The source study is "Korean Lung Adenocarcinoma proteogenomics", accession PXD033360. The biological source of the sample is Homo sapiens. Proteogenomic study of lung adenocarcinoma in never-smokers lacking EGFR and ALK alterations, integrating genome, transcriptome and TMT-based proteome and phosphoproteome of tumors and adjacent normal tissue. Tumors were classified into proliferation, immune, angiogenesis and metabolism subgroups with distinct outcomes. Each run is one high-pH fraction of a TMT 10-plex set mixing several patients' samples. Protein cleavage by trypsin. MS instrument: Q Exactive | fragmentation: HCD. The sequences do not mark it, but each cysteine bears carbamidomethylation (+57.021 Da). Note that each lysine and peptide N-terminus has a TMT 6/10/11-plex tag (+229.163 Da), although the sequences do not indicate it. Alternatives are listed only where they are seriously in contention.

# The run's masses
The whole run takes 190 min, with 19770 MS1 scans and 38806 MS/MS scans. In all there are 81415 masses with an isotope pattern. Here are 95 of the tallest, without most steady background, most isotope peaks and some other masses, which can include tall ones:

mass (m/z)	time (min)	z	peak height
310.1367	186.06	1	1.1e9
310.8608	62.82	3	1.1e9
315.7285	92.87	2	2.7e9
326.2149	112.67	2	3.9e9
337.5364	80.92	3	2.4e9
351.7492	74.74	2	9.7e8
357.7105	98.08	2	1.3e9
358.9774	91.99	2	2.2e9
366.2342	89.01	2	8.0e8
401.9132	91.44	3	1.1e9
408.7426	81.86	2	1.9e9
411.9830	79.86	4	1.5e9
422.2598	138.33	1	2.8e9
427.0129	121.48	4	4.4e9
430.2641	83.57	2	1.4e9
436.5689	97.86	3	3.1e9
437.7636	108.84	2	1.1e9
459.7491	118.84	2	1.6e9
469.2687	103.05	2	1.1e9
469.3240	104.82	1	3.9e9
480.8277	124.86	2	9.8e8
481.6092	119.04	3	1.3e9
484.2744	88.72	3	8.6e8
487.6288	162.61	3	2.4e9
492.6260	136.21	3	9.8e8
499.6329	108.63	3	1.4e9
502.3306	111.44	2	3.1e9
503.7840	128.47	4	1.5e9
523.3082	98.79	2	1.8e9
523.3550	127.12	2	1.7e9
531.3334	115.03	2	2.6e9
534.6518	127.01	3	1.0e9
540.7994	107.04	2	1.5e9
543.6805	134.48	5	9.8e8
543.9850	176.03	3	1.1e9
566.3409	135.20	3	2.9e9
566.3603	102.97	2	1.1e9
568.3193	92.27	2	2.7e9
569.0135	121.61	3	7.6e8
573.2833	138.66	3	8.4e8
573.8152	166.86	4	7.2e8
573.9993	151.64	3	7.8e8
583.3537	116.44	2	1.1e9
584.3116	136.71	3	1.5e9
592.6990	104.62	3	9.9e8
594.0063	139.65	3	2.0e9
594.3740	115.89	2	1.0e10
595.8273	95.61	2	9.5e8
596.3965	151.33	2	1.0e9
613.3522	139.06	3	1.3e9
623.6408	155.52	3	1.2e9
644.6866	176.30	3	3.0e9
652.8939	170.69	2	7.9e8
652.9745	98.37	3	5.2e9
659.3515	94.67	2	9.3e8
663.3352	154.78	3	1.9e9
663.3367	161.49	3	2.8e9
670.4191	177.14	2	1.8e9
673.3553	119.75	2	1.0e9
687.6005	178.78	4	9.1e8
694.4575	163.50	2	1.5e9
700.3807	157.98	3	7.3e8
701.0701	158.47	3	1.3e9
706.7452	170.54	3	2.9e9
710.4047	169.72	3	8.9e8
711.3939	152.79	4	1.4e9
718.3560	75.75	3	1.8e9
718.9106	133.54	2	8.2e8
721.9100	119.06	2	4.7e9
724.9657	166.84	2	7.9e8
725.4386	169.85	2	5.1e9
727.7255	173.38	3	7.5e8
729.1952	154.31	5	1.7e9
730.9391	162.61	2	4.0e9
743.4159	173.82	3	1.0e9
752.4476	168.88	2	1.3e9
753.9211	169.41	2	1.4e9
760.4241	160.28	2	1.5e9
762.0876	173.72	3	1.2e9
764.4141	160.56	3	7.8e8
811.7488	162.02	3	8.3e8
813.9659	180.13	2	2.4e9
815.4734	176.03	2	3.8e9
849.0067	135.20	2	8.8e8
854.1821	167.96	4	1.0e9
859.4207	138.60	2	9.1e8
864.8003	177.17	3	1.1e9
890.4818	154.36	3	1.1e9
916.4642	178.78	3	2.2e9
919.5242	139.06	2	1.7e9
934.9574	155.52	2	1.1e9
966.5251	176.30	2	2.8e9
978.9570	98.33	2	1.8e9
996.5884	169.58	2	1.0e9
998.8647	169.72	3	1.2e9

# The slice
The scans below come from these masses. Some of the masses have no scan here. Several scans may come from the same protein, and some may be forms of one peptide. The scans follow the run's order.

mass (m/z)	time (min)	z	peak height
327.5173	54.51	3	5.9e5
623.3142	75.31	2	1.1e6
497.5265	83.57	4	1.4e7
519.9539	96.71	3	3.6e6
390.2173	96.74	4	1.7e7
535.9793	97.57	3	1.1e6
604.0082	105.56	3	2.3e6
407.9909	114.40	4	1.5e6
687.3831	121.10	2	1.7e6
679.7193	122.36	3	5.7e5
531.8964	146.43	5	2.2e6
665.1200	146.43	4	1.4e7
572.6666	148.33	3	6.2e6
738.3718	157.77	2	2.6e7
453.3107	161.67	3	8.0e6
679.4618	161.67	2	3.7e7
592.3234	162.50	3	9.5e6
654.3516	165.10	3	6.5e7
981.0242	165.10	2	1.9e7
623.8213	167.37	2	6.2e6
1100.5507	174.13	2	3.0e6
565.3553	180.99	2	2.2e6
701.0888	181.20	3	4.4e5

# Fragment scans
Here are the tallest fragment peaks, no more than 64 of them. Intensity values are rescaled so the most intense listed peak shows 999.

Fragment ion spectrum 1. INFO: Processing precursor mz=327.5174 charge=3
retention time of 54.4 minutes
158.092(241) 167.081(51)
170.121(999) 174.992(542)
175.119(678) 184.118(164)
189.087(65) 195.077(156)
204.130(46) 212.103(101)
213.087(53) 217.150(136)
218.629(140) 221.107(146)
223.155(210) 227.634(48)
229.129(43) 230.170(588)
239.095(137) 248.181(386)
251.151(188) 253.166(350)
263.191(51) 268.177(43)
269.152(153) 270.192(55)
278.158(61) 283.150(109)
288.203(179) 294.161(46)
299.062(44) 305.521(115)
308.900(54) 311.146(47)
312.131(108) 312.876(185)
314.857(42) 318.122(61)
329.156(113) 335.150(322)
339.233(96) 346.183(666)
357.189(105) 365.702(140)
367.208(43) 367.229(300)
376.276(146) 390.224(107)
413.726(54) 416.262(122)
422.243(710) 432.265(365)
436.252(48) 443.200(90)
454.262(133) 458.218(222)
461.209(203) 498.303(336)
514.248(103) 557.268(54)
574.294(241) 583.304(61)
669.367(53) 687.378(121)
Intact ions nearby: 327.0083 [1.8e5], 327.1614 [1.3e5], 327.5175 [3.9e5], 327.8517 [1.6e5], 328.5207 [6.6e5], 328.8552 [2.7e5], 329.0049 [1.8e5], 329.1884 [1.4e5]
Assignment: TM[Oxidation]SGAIR, probability 0.90
From: Palmitoyltransferase ZDHHC2 (ZDHHC2, Q9UIJ5)
Fragment annotation:
158.092 → y1-NH3
175.119 → y1
230.170 → whole tag
270.192 → y2-H2O
288.203 → y2
416.262 → y4

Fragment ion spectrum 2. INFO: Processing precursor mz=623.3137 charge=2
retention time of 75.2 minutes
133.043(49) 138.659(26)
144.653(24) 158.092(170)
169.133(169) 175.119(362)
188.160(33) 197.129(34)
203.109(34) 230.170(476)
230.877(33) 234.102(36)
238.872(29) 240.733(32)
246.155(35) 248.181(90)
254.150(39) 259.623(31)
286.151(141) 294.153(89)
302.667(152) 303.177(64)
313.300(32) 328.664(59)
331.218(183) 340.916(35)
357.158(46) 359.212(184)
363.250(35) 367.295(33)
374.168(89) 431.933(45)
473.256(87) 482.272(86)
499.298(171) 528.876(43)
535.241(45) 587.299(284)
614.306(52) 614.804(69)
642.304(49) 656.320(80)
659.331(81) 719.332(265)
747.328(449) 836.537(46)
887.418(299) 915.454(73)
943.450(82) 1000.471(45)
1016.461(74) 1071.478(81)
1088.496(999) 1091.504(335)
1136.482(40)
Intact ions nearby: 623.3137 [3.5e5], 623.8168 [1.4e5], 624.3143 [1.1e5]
Assignment: ENNCPVGAR, probability 0.99
From: Collagen alpha-5(VI) chain (COL6A5, A8TX70)
Fragment annotation:
133.043 → imm. C(cam)
158.092 → y1-NH3
169.133 → int(PV-CO)
175.119 → y1
197.129 → int(PV)
230.170 → whole tag
246.155 → y2
254.150 → int(PVG)
286.151 → y3-NH3
303.177 → y3
331.218 → a1
357.158 → int(CPV)
359.212 → b1
473.256 → b2
482.272 → y5-NH3
499.298 → y5
587.299 → b3
614.306 → prec-H2O^2
614.804 → prec-NH3^2
642.304 → y6-NH3
659.331 → y6
719.332 → a4
747.328 → b4
887.418 → y8
915.454 → a6
943.450 → b6
1000.471 → b7

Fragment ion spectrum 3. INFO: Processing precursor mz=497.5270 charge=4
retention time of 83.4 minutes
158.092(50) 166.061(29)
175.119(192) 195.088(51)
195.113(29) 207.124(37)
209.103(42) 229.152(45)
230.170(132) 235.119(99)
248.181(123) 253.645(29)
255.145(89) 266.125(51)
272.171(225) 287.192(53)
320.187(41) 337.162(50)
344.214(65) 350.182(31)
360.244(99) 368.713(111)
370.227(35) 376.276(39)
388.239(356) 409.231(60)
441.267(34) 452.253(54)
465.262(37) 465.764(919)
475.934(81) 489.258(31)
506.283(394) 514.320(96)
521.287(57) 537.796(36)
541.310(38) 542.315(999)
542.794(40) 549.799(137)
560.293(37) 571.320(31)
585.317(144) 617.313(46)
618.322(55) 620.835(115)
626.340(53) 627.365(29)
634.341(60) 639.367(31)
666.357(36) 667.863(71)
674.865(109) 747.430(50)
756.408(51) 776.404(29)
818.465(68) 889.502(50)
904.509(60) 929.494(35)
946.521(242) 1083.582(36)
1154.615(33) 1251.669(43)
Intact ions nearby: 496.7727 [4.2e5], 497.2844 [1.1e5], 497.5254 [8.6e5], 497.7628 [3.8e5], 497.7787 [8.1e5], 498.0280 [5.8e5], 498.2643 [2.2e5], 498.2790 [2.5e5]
Assignment: GTPGPPPAHGAALQPHPR, probability 0.99
From: Thyroid receptor-interacting protein 6 (TRIP6, Q15654)
Fragment annotation:
158.092 → y1-NH3
175.119 → y1
195.088 → int(HG)
195.113 → int(PP)
207.124 → int(PH-CO)
209.103 → int(AH)
230.170 → whole tag
235.119 → int(PH)
253.645 → y4^2
255.145 → y2-NH3
266.125 → int(AHG)
272.171 → y2
287.192 → b1
337.162 → int(AHGA)
360.244 → a2
370.227 → b2-H2O
388.239 → b2
409.231 → y3
489.258 → y4-NH3
506.283 → y4
514.320 → a4
521.287 → b9^2
542.315 → b4
549.799 → b10^2
585.317 → b11^2
617.313 → y5-NH3
620.835 → b12^2
626.340 → y12^2
634.341 → y5
639.367 → b5
666.357 → y13-NH3^2
674.865 → y13^2
747.430 → y6
818.465 → y7
889.502 → y8
904.509 → b8
929.494 → y9-NH3
946.521 → y9
1083.582 → y10
1154.615 → y11
1251.669 → y12

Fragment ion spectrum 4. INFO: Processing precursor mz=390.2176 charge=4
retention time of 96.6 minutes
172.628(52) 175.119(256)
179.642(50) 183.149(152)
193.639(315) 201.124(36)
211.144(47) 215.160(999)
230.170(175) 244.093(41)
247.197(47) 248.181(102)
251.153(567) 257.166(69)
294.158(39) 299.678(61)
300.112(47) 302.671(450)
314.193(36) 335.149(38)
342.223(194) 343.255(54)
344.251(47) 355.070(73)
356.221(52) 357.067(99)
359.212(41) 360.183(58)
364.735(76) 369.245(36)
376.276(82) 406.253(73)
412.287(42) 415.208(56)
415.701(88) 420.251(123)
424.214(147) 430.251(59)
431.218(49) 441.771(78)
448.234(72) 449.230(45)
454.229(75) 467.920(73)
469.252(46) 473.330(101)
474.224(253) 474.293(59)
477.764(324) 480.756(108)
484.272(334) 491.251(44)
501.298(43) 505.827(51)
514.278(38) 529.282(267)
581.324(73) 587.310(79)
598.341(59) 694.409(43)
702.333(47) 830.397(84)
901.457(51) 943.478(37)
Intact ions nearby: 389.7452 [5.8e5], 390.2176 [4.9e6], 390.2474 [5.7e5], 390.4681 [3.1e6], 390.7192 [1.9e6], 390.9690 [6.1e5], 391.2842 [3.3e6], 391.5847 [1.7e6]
Assignment: RDPLQDICRR, probability 0.99
From: Glucose 1,6-bisphosphate synthase (PGM2L1, Q6PCE3)
Fragment annotation:
175.119 → y1
183.149 → int(PL-CO)
193.639 → b1^2
211.144 → int(PL)
230.170 → whole tag
244.093 → int(QD)
251.153 → b2^2
294.158 → y4-NH3^2
299.678 → b3^2
302.671 → y4^2
314.193 → y2-NH3
356.221 → b4^2
360.183 → y5^2
415.208 → y6-H2O^2
415.701 → y6-NH3^2
420.251 → b5^2
424.214 → y6^2
454.229 → int(DPLQ)
469.252 → b6-NH3^2
474.224 → y3-NH3
477.764 → b6^2
480.756 → y7^2
484.272 → b2-NH3
491.251 → y3
501.298 → b2
529.282 → y8^2
581.324 → b3-NH3
587.310 → y4-NH3
694.409 → b4-NH3
702.333 → y5-NH3
830.397 → y6-NH3
943.478 → y7-NH3

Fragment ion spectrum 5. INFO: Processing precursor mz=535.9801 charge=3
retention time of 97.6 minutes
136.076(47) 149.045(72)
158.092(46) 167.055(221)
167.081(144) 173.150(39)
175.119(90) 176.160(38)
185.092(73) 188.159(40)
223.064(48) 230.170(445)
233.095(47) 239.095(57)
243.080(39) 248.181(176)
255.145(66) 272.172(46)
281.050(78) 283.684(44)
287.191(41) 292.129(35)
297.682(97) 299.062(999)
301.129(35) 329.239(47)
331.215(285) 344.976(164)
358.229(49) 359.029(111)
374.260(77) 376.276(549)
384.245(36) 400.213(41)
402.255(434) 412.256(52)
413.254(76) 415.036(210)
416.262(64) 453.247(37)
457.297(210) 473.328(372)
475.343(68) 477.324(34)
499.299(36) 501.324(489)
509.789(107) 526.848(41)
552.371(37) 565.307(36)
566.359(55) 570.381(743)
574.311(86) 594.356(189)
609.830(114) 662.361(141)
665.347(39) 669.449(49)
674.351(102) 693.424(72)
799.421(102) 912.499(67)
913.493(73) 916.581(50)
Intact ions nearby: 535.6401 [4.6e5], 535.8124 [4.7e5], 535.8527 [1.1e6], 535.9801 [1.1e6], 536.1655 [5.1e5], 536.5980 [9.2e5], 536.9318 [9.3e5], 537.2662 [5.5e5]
Assignment: VQHVIHYQVPR with an M+1 precursor, probability 0.99
From: ATP-dependent RNA helicase DDX24 (DDX24, Q9GZR7)
Fragment annotation:
136.076 → imm. Y
158.092 → y1-NH3
175.119 → y1
230.170 → whole tag
255.145 → y2-NH3
272.172 → y2
297.682 → b3^2
329.239 → b1
400.213 → y6^2
457.297 → b2
499.299 → y4
566.359 → a3
594.356 → b3
662.361 → y5
693.424 → b4
799.421 → y6
912.499 → y7

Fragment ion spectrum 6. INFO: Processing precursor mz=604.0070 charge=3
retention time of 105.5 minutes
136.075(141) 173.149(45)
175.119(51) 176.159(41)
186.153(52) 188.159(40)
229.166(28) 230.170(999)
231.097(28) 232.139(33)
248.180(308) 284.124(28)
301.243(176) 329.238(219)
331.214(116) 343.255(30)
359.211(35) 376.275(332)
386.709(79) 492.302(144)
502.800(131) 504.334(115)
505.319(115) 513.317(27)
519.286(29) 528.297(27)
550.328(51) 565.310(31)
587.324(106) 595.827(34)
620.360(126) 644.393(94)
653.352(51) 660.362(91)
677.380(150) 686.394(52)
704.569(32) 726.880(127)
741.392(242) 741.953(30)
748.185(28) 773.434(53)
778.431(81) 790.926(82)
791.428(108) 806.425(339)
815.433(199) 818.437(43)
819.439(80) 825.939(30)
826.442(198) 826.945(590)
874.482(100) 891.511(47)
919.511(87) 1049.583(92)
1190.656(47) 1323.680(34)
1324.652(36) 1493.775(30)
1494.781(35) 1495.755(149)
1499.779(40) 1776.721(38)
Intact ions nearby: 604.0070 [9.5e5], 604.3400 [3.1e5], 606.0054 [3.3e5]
Assignment: VYQGEITEREK, probability 0.99
From: Inter-alpha-trypsin inhibitor heavy chain H5 (ITIH5, Q86UX2)
Fragment annotation:
136.075 → imm. Y
230.170 → whole tag
231.097 → int(TE)
301.243 → a1
329.238 → b1
331.214 → y3^2
376.275 → y1
492.302 → b2
502.800 → y6^2
505.319 → y2
587.324 → y8-NH3^2
595.827 → y8^2
620.360 → b3
644.393 → y3-NH3
653.352 → b9^2
660.362 → b4-NH3
677.380 → b4
741.392 → y10^2
773.434 → y4-NH3
778.431 → a5
806.425 → b5
874.482 → y5-NH3
891.511 → y5
919.511 → b6
1190.656 → y8

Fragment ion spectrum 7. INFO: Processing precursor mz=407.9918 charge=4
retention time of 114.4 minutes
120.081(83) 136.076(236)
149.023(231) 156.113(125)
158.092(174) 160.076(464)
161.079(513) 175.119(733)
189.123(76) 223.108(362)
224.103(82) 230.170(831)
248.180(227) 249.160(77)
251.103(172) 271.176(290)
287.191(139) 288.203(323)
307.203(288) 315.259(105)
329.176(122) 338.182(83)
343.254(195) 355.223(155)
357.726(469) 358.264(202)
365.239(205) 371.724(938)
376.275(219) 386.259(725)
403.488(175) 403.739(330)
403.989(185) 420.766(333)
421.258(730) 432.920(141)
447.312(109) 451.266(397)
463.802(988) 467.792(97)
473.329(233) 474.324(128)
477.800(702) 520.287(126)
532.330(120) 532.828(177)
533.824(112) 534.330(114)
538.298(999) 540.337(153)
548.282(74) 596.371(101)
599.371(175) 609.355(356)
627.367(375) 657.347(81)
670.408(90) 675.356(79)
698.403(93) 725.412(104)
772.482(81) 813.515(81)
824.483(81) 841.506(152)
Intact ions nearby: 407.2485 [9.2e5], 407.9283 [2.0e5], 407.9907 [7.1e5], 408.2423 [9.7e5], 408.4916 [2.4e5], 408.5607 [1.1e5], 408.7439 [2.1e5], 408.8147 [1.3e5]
Assignment: INREVLHSYLR, probability 0.99
From: Mitochondrial-processing peptidase subunit alpha (PMPCA, Q10713)
Fragment annotation:
136.076 → imm. Y
158.092 → y1-NH3
175.119 → y1
223.108 → int(SY-CO)
230.170 → whole tag
251.103 → int(SY)
271.176 → y2-NH3
288.203 → y2
307.203 → b3^2
315.259 → a1
329.176 → y5-H2O^2
338.182 → y5^2
343.254 → b1
371.724 → b4^2
403.488 → prec-H2O^4
403.739 → prec-NH3^4
403.989 → prec-NH3^4 isotope
421.258 → b5^2
451.266 → y3
477.800 → b6^2
520.287 → y4-H2O
538.298 → y4
596.371 → b3-NH3
657.347 → y5-H2O
675.356 → y5
725.412 → b4-NH3
813.515 → a5
824.483 → b5-NH3
841.506 → b5

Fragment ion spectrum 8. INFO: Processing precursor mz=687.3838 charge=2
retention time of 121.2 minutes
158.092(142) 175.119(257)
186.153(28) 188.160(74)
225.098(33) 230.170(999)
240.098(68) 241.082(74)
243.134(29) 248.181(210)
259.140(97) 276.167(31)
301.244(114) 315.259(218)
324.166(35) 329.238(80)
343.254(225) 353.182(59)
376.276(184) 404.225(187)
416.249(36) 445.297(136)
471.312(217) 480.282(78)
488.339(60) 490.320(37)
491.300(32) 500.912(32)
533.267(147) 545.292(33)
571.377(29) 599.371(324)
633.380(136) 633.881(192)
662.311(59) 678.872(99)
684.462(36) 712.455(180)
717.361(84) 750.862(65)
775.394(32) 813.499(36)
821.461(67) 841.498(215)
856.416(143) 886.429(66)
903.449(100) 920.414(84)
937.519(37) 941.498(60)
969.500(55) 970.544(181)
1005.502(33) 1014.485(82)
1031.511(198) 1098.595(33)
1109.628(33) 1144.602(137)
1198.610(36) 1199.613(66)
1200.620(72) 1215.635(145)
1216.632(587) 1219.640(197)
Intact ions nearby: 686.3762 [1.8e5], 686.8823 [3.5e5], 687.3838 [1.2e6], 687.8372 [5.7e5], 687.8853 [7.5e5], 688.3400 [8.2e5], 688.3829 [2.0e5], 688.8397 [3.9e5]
Assignment: LQQLEEQTR, probability 0.99
From: Bridging integrator 3 (BIN3, Q9NQY0)
Fragment annotation:
158.092 → y1-NH3
175.119 → y1
230.170 → whole tag
259.140 → y2-NH3
276.167 → y2
315.259 → a1
343.254 → b1
404.225 → y3
471.312 → b2
533.267 → y4
571.377 → a3
599.371 → b3
662.311 → y5
678.872 → prec-NH3^2
684.462 → a4
712.455 → b4
775.394 → y6
813.499 → a5
841.498 → b5
886.429 → y7-NH3
903.449 → y7
970.544 → b6
1014.485 → y8-NH3
1031.511 → y8
1098.595 → b7

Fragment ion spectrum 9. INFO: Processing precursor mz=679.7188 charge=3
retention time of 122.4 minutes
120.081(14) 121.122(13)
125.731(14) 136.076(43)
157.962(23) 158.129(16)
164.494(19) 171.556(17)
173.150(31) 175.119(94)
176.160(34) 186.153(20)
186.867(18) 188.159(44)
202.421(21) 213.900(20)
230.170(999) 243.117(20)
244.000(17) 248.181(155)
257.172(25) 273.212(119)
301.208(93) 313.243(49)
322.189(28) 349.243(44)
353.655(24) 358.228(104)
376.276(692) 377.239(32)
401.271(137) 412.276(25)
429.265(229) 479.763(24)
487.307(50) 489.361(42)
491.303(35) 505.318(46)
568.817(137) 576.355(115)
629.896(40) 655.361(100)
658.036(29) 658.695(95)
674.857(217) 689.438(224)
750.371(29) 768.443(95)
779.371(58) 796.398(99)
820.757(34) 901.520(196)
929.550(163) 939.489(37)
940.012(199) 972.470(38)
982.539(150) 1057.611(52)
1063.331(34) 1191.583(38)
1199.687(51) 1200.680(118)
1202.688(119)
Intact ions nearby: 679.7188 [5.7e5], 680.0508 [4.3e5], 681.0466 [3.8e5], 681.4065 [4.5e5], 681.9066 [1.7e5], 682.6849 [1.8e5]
Assignment: FNCQKPDIAEK, probability 0.99
From: Actin filament-associated protein 1-like 2 (AFAP1L2, Q8N4X5)
Fragment annotation:
120.081 → imm. F
230.170 → whole tag
349.243 → a1
376.276 → y1
377.239 → b1
487.307 → y2-H2O
505.318 → y2
568.817 → b5^2
576.355 → y3
629.896 → y7^2
674.857 → b7^2
689.438 → y4
779.371 → b4
901.520 → y6

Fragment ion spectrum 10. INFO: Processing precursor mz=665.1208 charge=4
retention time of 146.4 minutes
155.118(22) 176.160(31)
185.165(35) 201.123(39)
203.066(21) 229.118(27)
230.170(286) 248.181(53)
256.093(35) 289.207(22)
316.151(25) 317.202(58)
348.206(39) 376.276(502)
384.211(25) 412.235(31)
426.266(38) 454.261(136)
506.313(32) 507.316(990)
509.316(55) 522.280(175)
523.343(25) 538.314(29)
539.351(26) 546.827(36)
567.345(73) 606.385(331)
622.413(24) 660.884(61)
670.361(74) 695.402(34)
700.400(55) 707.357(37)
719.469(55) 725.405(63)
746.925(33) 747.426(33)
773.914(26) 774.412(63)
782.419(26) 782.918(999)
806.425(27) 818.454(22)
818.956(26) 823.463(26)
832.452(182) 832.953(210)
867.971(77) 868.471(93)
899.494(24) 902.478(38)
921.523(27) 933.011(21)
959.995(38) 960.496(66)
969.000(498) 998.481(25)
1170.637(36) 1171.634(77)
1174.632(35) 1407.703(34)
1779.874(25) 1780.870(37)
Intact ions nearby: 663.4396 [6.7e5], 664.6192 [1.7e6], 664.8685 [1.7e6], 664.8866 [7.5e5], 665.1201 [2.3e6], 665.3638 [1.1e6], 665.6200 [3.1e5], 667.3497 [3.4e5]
Assignment: SHIQQLRVEEDVASDLVMK with an M+2 precursor, probability 0.99
From: UDP-glucose:glycoprotein glucosyltransferase 1 (UGGT1, Q9NYU2)
Fragment annotation:
201.123 → int(VE-CO)
203.066 → int(SD)
229.118 → int(VE)
230.170 → whole tag
289.207 → a1
316.151 → int(SDL)
317.202 → b1
348.206 → b4^2
376.276 → y1
412.235 → b5^2
426.266 → a2
454.261 → b2
507.316 → y2
522.280 → b11^3
538.314 → b7-NH3^2
539.351 → a3
546.827 → b7^2
567.345 → b3
606.385 → y3
660.884 → b9^2
695.402 → b4
719.469 → y4
725.405 → b10^2
773.914 → b11-H2O^2
774.412 → b11-NH3^2
782.918 → b11^2
823.463 → b5
832.452 → b12^2
832.953 → b12^2 isotope
867.971 → b13^2
868.471 → b13^2 isotope
902.478 → b14-H2O^2
921.523 → y6
959.995 → b15-H2O^2
960.496 → b15-NH3^2
969.000 → b15^2

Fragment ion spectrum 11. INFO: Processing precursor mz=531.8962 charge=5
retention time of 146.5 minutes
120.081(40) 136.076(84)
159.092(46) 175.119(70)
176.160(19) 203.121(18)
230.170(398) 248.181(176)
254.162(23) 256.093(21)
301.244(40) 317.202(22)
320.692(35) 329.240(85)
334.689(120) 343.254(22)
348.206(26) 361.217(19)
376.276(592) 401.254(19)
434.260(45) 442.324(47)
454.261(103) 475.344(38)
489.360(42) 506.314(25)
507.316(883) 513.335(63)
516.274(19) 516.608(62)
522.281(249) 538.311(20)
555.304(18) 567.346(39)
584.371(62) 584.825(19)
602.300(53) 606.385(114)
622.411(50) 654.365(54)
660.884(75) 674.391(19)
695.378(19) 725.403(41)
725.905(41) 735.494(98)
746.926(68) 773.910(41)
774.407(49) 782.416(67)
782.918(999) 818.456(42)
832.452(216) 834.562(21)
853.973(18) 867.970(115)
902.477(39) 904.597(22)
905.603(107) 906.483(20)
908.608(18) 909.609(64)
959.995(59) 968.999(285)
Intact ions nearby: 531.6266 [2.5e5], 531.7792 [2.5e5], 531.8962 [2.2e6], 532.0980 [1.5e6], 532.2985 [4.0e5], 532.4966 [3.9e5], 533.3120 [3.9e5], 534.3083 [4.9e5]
Assignment: SHIQQLRVEEDVASDLVMK, probability 0.99
From: UDP-glucose:glycoprotein glucosyltransferase 1 (UGGT1, Q9NYU2)
Fragment annotation:
230.170 → whole tag
254.162 → y2^2
317.202 → b1
348.206 → b4^2
376.276 → y1
454.261 → b2
507.316 → y2
522.281 → b11^3
538.311 → b7-NH3^2
555.304 → b12^3
567.346 → b3
606.385 → y3
660.884 → b9^2
725.403 → b10^2
725.905 → b10^2 isotope
773.910 → b11-H2O^2
774.407 → b11-NH3^2
782.416 → y12^2
782.918 → b11^2
832.452 → b12^2
867.970 → b13^2
902.477 → b14-H2O^2
959.995 → b15-H2O^2
968.999 → b15^2

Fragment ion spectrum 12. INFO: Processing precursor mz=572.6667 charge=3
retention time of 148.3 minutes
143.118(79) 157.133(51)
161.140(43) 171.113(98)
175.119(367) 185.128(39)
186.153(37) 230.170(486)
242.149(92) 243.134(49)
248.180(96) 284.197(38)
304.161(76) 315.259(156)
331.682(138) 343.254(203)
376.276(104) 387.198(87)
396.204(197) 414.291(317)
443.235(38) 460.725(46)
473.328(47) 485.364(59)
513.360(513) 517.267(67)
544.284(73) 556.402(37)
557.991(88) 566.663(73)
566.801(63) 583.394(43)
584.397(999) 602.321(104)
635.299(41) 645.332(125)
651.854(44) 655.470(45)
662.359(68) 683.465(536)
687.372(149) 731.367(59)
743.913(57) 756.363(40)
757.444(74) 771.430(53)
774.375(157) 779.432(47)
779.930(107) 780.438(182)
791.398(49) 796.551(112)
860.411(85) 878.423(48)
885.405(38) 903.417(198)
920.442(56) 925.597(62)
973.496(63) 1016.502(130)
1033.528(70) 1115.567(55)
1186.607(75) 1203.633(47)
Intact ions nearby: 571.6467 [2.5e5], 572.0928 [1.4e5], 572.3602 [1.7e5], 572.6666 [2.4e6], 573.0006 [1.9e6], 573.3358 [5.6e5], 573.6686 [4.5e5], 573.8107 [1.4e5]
Assignment: IAVAVLEETTRER, probability 0.99
From: E3 SUMO-protein ligase RanBP2 (RANBP2, P49792) (or a close relative)
Fragment annotation:
143.118 → int(AV-CO)
171.113 → int(AV)
175.119 → y1
230.170 → whole tag
242.149 → int(AVA)
243.134 → int(LE)
284.197 → int(AVL)
304.161 → y2
315.259 → a1
331.682 → y5^2
343.254 → b1
387.198 → y6-H2O^2
396.204 → y6^2
414.291 → b2
443.235 → y3-NH3
460.725 → y7^2
485.364 → a3
513.360 → b3
517.267 → y8^2
544.284 → y4-NH3
556.402 → a4
566.663 → prec-H2O^3
566.801 → y9^2
584.397 → b4
602.321 → y10^2
645.332 → y5-NH3
651.854 → y11^2
655.470 → a5
662.359 → y5
683.465 → b5
687.372 → y12^2
774.375 → y6-NH3
791.398 → y6
796.551 → b6
903.417 → y7-NH3
920.442 → y7
925.597 → b7
1016.502 → y8-NH3
1033.528 → y8
1115.567 → y9-NH3
1186.607 → y10-NH3
1203.633 → y10

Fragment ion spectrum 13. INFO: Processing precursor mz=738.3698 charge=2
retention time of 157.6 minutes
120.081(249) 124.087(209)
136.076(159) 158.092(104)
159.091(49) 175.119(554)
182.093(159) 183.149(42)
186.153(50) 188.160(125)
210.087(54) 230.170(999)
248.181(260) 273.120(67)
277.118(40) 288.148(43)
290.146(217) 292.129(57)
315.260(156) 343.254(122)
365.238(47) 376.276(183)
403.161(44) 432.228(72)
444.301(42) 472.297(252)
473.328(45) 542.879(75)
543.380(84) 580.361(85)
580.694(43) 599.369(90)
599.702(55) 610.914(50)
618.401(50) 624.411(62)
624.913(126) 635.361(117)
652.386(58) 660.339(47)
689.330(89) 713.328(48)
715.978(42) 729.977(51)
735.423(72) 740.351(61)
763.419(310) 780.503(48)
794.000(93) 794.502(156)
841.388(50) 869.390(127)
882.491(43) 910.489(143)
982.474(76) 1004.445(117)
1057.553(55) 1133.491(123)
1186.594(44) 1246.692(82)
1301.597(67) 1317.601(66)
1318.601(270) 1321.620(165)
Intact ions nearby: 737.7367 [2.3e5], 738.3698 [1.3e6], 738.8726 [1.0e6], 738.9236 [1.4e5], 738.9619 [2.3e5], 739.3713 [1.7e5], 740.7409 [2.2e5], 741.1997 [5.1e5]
Assignment: IEYQFFEDR, probability 0.99
From: UDP-glucose:glycoprotein glucosyltransferase 1 (UGGT1, Q9NYU2)
Fragment annotation:
120.081 → imm. F
136.076 → imm. Y
158.092 → y1-NH3
175.119 → y1
230.170 → whole tag
273.120 → y2-NH3
290.146 → y2
315.260 → a1
343.254 → b1
444.301 → a2
472.297 → b2
635.361 → b3
713.328 → y5
735.423 → a4
763.419 → b4
841.388 → y6
882.491 → a5
910.489 → b5
1004.445 → y7
1057.553 → b6
1133.491 → y8
1186.594 → b7

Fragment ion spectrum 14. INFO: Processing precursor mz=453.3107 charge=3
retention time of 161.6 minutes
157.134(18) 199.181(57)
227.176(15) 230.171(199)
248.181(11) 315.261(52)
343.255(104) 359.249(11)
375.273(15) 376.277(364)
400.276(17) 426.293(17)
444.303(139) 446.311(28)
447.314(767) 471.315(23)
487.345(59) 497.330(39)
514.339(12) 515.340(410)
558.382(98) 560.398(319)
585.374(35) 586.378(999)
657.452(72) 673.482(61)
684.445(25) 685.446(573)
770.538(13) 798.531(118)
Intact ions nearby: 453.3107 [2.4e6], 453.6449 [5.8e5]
Assignment: LTAAVLLAK, probability 0.99
From: Glucose 1,6-bisphosphate synthase (PGM2L1, Q6PCE3)
Fragment annotation:
199.181 → int(LL-CO)
227.176 → int(LL)
230.171 → whole tag
315.261 → a1
343.255 → b1
359.249 → y1-NH3
376.277 → y1
426.293 → b2-H2O
444.303 → b2
447.314 → y2
487.345 → a3
497.330 → b3-H2O
515.340 → b3
558.382 → a4
560.398 → y3
586.378 → b4
657.452 → a5
673.482 → y4
685.446 → b5
770.538 → a6
798.531 → b6

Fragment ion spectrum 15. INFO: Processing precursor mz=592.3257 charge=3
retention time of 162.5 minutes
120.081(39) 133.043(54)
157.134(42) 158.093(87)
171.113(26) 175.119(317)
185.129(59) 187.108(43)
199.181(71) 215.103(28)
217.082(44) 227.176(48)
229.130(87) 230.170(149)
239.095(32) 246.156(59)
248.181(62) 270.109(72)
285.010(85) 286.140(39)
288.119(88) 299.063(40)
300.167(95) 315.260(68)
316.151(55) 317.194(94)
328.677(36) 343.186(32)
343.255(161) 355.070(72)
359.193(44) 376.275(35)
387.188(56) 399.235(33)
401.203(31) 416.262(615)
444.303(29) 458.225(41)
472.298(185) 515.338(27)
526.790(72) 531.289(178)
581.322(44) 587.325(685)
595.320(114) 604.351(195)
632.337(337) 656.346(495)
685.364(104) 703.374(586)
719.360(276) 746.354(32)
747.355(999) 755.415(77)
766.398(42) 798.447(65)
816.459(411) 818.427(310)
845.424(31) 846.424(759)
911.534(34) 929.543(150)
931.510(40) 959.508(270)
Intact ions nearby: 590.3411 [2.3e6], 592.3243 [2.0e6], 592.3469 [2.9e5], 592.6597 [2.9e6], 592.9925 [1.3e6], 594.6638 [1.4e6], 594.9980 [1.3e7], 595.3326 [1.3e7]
Assignment: LEDCVLLATDVAAR, probability 0.99
From: ATP-dependent RNA helicase DDX24 (DDX24, Q9GZR7)
Fragment annotation:
133.043 → imm. C(cam)
157.134 → int(LA-CO)
158.093 → y1-NH3
171.113 → int(VA)
175.119 → y1
185.129 → int(LA)
187.108 → int(DV-CO)
199.181 → int(LL-CO)
215.103 → int(DV)
217.082 → int(TD)
227.176 → int(LL)
229.130 → y2-NH3
230.170 → whole tag
246.156 → y2
270.109 → int(ATD-H2O)
286.140 → int(DVA)
288.119 → int(ATD)
300.167 → y3-NH3
315.260 → a1
316.151 → int(TDV)
317.194 → y3
343.186 → y7-H2O^2
343.255 → b1
387.188 → int(ATDV)
399.235 → y4-NH3
401.203 → int(LATD)
416.262 → y4
444.303 → a2
472.298 → b2
531.289 → y5
587.325 → b3
632.337 → y6
685.364 → y7-H2O
703.374 → y7
719.360 → a4
747.355 → b4
798.447 → y8-H2O
816.459 → y8
818.427 → a5
846.424 → b5
911.534 → y9-H2O
929.543 → y9
931.510 → a6
959.508 → b6

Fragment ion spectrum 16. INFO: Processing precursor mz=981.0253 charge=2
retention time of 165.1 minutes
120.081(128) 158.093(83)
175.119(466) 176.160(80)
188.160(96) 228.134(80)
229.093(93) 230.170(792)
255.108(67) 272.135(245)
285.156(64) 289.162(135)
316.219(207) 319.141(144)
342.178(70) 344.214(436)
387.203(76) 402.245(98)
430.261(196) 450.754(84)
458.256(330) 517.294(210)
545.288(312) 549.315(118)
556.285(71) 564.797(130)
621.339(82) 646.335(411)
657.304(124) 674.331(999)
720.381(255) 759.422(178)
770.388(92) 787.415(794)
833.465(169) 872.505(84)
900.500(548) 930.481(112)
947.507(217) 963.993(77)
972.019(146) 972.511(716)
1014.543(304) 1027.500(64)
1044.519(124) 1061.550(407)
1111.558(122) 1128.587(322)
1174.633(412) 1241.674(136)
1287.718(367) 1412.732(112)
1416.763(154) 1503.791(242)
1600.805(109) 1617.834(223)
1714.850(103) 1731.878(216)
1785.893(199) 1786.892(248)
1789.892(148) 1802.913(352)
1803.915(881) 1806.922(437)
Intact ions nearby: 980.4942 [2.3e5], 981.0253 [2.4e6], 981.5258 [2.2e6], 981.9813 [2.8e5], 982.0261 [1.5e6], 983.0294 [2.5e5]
Assignment: NNSELLNNLGNFINR, probability 0.99
From: Methionine--tRNA ligase, cytoplasmic (MARS1, P56192)
Fragment annotation:
120.081 → imm. F
158.093 → y1-NH3
175.119 → y1
228.134 → int(LN)
229.093 → int(NN)
230.170 → whole tag
272.135 → y2-NH3
285.156 → int(NLG)
289.162 → y2
316.219 → a1
319.141 → int(GNF)
342.178 → int(LNN)
344.214 → b1
402.245 → y3
430.261 → a2
458.256 → b2
517.294 → a3
545.288 → b3
549.315 → y4
646.335 → y5-NH3
657.304 → b4-NH3
674.331 → b4
720.381 → y6
759.422 → a5
770.388 → b5-NH3
787.415 → b5
833.465 → y7
872.505 → a6
900.500 → b6
930.481 → y8-NH3
947.507 → y8
972.019 → prec-H2O^2
972.511 → prec-NH3^2
1014.543 → b7
1044.519 → y9-NH3
1061.550 → y9
1111.558 → b8-NH3
1128.587 → b8
1174.633 → y10
1241.674 → b9
1287.718 → y11
1412.732 → b11
1416.763 → y12
1503.791 → y13
1600.805 → y14-NH3
1617.834 → y14

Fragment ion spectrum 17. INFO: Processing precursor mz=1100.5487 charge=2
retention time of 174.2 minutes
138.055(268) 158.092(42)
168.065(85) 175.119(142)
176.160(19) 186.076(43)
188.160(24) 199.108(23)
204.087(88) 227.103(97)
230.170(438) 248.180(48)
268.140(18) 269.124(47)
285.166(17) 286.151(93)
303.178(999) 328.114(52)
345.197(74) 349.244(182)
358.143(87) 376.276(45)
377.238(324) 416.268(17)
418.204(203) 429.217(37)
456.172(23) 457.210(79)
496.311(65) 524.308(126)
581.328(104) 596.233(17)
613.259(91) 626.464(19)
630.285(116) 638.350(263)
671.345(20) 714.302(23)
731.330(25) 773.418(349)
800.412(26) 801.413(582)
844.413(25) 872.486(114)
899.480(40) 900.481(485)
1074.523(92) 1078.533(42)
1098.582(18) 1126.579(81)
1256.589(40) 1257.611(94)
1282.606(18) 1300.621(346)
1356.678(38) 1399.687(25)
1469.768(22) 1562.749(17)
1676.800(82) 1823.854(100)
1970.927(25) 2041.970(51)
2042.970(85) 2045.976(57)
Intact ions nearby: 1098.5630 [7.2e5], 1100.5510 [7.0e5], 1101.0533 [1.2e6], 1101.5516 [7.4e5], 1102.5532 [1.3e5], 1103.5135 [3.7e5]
Assignment: FFGGYVPEMVLTPDDQR, probability 0.99
From: Methionine--tRNA ligase, cytoplasmic (MARS1, P56192)
Fragment annotation:
158.092 → y1-NH3
175.119 → y1
199.108 → int(TP)
227.103 → int(PE)
230.170 → whole tag
285.166 → y2-H2O
286.151 → y2-NH3
303.178 → y2
328.114 → int(PDD)
349.244 → a1
358.143 → int(PEM)
377.238 → b1
418.204 → y3
456.172 → int(PDDQ)
457.210 → int(VPEM)
496.311 → a2
524.308 → b2
581.328 → b3
613.259 → y5-NH3
630.285 → y5
638.350 → b4
671.345 → int(PEMVLT)
714.302 → y6-NH3
731.330 → y6
773.418 → a5
801.413 → b5
844.413 → y7
872.486 → a6
900.481 → b6
1074.523 → y9
1098.582 → a8
1126.579 → b8
1257.611 → b9
1282.606 → y11-H2O
1300.621 → y11
1356.678 → b10
1399.687 → y12
1469.768 → b11
1562.749 → y13
1676.800 → y15
1823.854 → y16

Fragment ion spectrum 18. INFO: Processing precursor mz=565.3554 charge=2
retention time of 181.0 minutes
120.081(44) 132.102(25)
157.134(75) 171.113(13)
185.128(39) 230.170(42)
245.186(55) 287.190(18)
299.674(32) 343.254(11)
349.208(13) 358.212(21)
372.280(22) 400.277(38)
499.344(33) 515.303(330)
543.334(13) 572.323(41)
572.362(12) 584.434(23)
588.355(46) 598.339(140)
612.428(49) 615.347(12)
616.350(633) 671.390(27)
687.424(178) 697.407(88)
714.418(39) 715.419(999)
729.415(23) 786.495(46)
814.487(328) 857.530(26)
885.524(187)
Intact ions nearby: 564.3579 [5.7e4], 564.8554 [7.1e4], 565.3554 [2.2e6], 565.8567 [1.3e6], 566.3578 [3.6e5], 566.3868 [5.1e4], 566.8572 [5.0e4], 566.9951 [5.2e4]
Assignment: GLDTVVALL, probability 0.99
From: Mitochondrial-processing peptidase subunit alpha (PMPCA, Q10713)
Fragment annotation:
132.102 → y1
157.134 → int(AL-CO)
171.113 → int(VA)
185.128 → int(AL)
230.170 → whole tag
245.186 → y2
287.190 → b1
372.280 → a2
400.277 → b2
515.303 → b3
588.355 → a4
598.339 → b4-H2O
616.350 → b4
687.424 → a5
697.407 → b5-H2O
715.419 → b5
786.495 → a6
814.487 → b6
857.530 → a7
885.524 → b7

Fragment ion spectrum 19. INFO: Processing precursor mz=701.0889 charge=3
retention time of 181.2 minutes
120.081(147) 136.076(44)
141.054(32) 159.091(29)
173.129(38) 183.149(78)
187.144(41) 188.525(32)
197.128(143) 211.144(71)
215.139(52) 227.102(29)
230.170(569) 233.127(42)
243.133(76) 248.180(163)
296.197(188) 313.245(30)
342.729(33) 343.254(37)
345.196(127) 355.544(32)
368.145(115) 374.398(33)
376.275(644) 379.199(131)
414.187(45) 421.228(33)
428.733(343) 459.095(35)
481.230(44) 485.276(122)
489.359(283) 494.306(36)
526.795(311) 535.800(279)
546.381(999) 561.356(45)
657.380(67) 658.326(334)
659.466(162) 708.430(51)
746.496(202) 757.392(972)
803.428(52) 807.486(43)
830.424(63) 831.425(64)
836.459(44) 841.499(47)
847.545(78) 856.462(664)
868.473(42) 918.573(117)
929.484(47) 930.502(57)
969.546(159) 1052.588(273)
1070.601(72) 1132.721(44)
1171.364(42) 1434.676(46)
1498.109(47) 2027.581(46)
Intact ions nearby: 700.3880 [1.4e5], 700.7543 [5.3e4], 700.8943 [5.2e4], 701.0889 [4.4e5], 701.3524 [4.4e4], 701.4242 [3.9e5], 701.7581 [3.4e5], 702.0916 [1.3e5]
Assignment: DPSEVVITLATSLGLK, probability 0.99
From: NFX1-type zinc finger-containing protein 1 (ZNFX1, Q9P2E3)
Fragment annotation:
187.144 → int(IT-CO)
197.128 → int(IT-H2O)
215.139 → int(IT)
230.170 → whole tag
345.196 → b1
376.275 → y1
489.359 → y2
546.381 → y3
658.326 → b4
659.466 → y4
746.496 → y5
757.392 → b5
847.545 → y6
856.462 → b6
918.573 → y7
969.546 → b7
1052.588 → b8-H2O
1070.601 → b8
1132.721 → y9

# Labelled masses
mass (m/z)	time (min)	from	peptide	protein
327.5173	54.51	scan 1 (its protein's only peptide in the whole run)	TM[Oxidation]SGAIR	ZDHHC2 (rests on one peptide)
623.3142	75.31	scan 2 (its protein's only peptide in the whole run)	ENNCPVGAR	COL6A5 (rests on one peptide)
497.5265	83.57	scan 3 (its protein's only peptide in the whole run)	GTPGPPPAHGAALQPHPR	TRIP6 (rests on one peptide)
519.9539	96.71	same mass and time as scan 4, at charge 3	RDPLQDICRR	PGM2L1
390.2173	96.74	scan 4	RDPLQDICRR	PGM2L1
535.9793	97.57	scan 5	VQHVIHYQVPR with an M+1 precursor	DDX24
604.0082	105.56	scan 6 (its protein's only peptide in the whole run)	VYQGEITEREK	ITIH5 (rests on one peptide)
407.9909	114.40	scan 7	INREVLHSYLR	PMPCA
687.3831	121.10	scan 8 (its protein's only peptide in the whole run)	LQQLEEQTR	BIN3 (rests on one peptide)
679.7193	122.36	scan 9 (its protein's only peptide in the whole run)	FNCQKPDIAEK	AFAP1L2 (rests on one peptide)
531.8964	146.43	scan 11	SHIQQLRVEEDVASDLVMK	UGGT1
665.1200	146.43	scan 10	SHIQQLRVEEDVASDLVMK with an M+2 precursor	UGGT1
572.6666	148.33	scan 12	IAVAVLEETTRER	RANBP2 (or a close relative)
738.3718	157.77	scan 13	IEYQFFEDR	UGGT1
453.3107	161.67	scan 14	LTAAVLLAK	PGM2L1
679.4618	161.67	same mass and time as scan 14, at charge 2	LTAAVLLAK	PGM2L1
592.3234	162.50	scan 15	LEDCVLLATDVAAR	DDX24
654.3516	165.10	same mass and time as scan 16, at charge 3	NNSELLNNLGNFINR	MARS1
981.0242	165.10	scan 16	NNSELLNNLGNFINR	MARS1
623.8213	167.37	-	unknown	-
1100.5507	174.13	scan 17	FFGGYVPEMVLTPDDQR	MARS1
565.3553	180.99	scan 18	GLDTVVALL	PMPCA
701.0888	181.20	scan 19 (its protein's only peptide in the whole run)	DPSEVVITLATSLGLK	ZNFX1 (rests on one peptide)

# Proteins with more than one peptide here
- Scans 4 and 14: 2 peptides of Glucose 1,6-bisphosphate synthase (PGM2L1, Q6PCE3). These scans cover residues 133-141 and 229-238 of its 622 residues.
- Scans 5 and 15: 2 peptides of ATP-dependent RNA helicase DDX24 (DDX24, Q9GZR7). These scans cover residues 636-649 and 656-666 of its 859 residues.
- Scans 7 and 18: 2 peptides of Mitochondrial-processing peptidase subunit alpha (PMPCA, Q10713). These scans cover residues 159-167 and 233-243 of its 525 residues.
- Scans 10, 11 and 13: 2 peptides of UDP-glucose:glycoprotein glucosyltransferase 1 (UGGT1, Q9NYU2). These scans cover residues 931-949 and 964-972 of its 1555 residues.
- Scans 16 and 17: 2 peptides of Methionine--tRNA ligase, cytoplasmic (MARS1, P56192). These scans cover residues 642-656 and 664-680 of its 900 residues.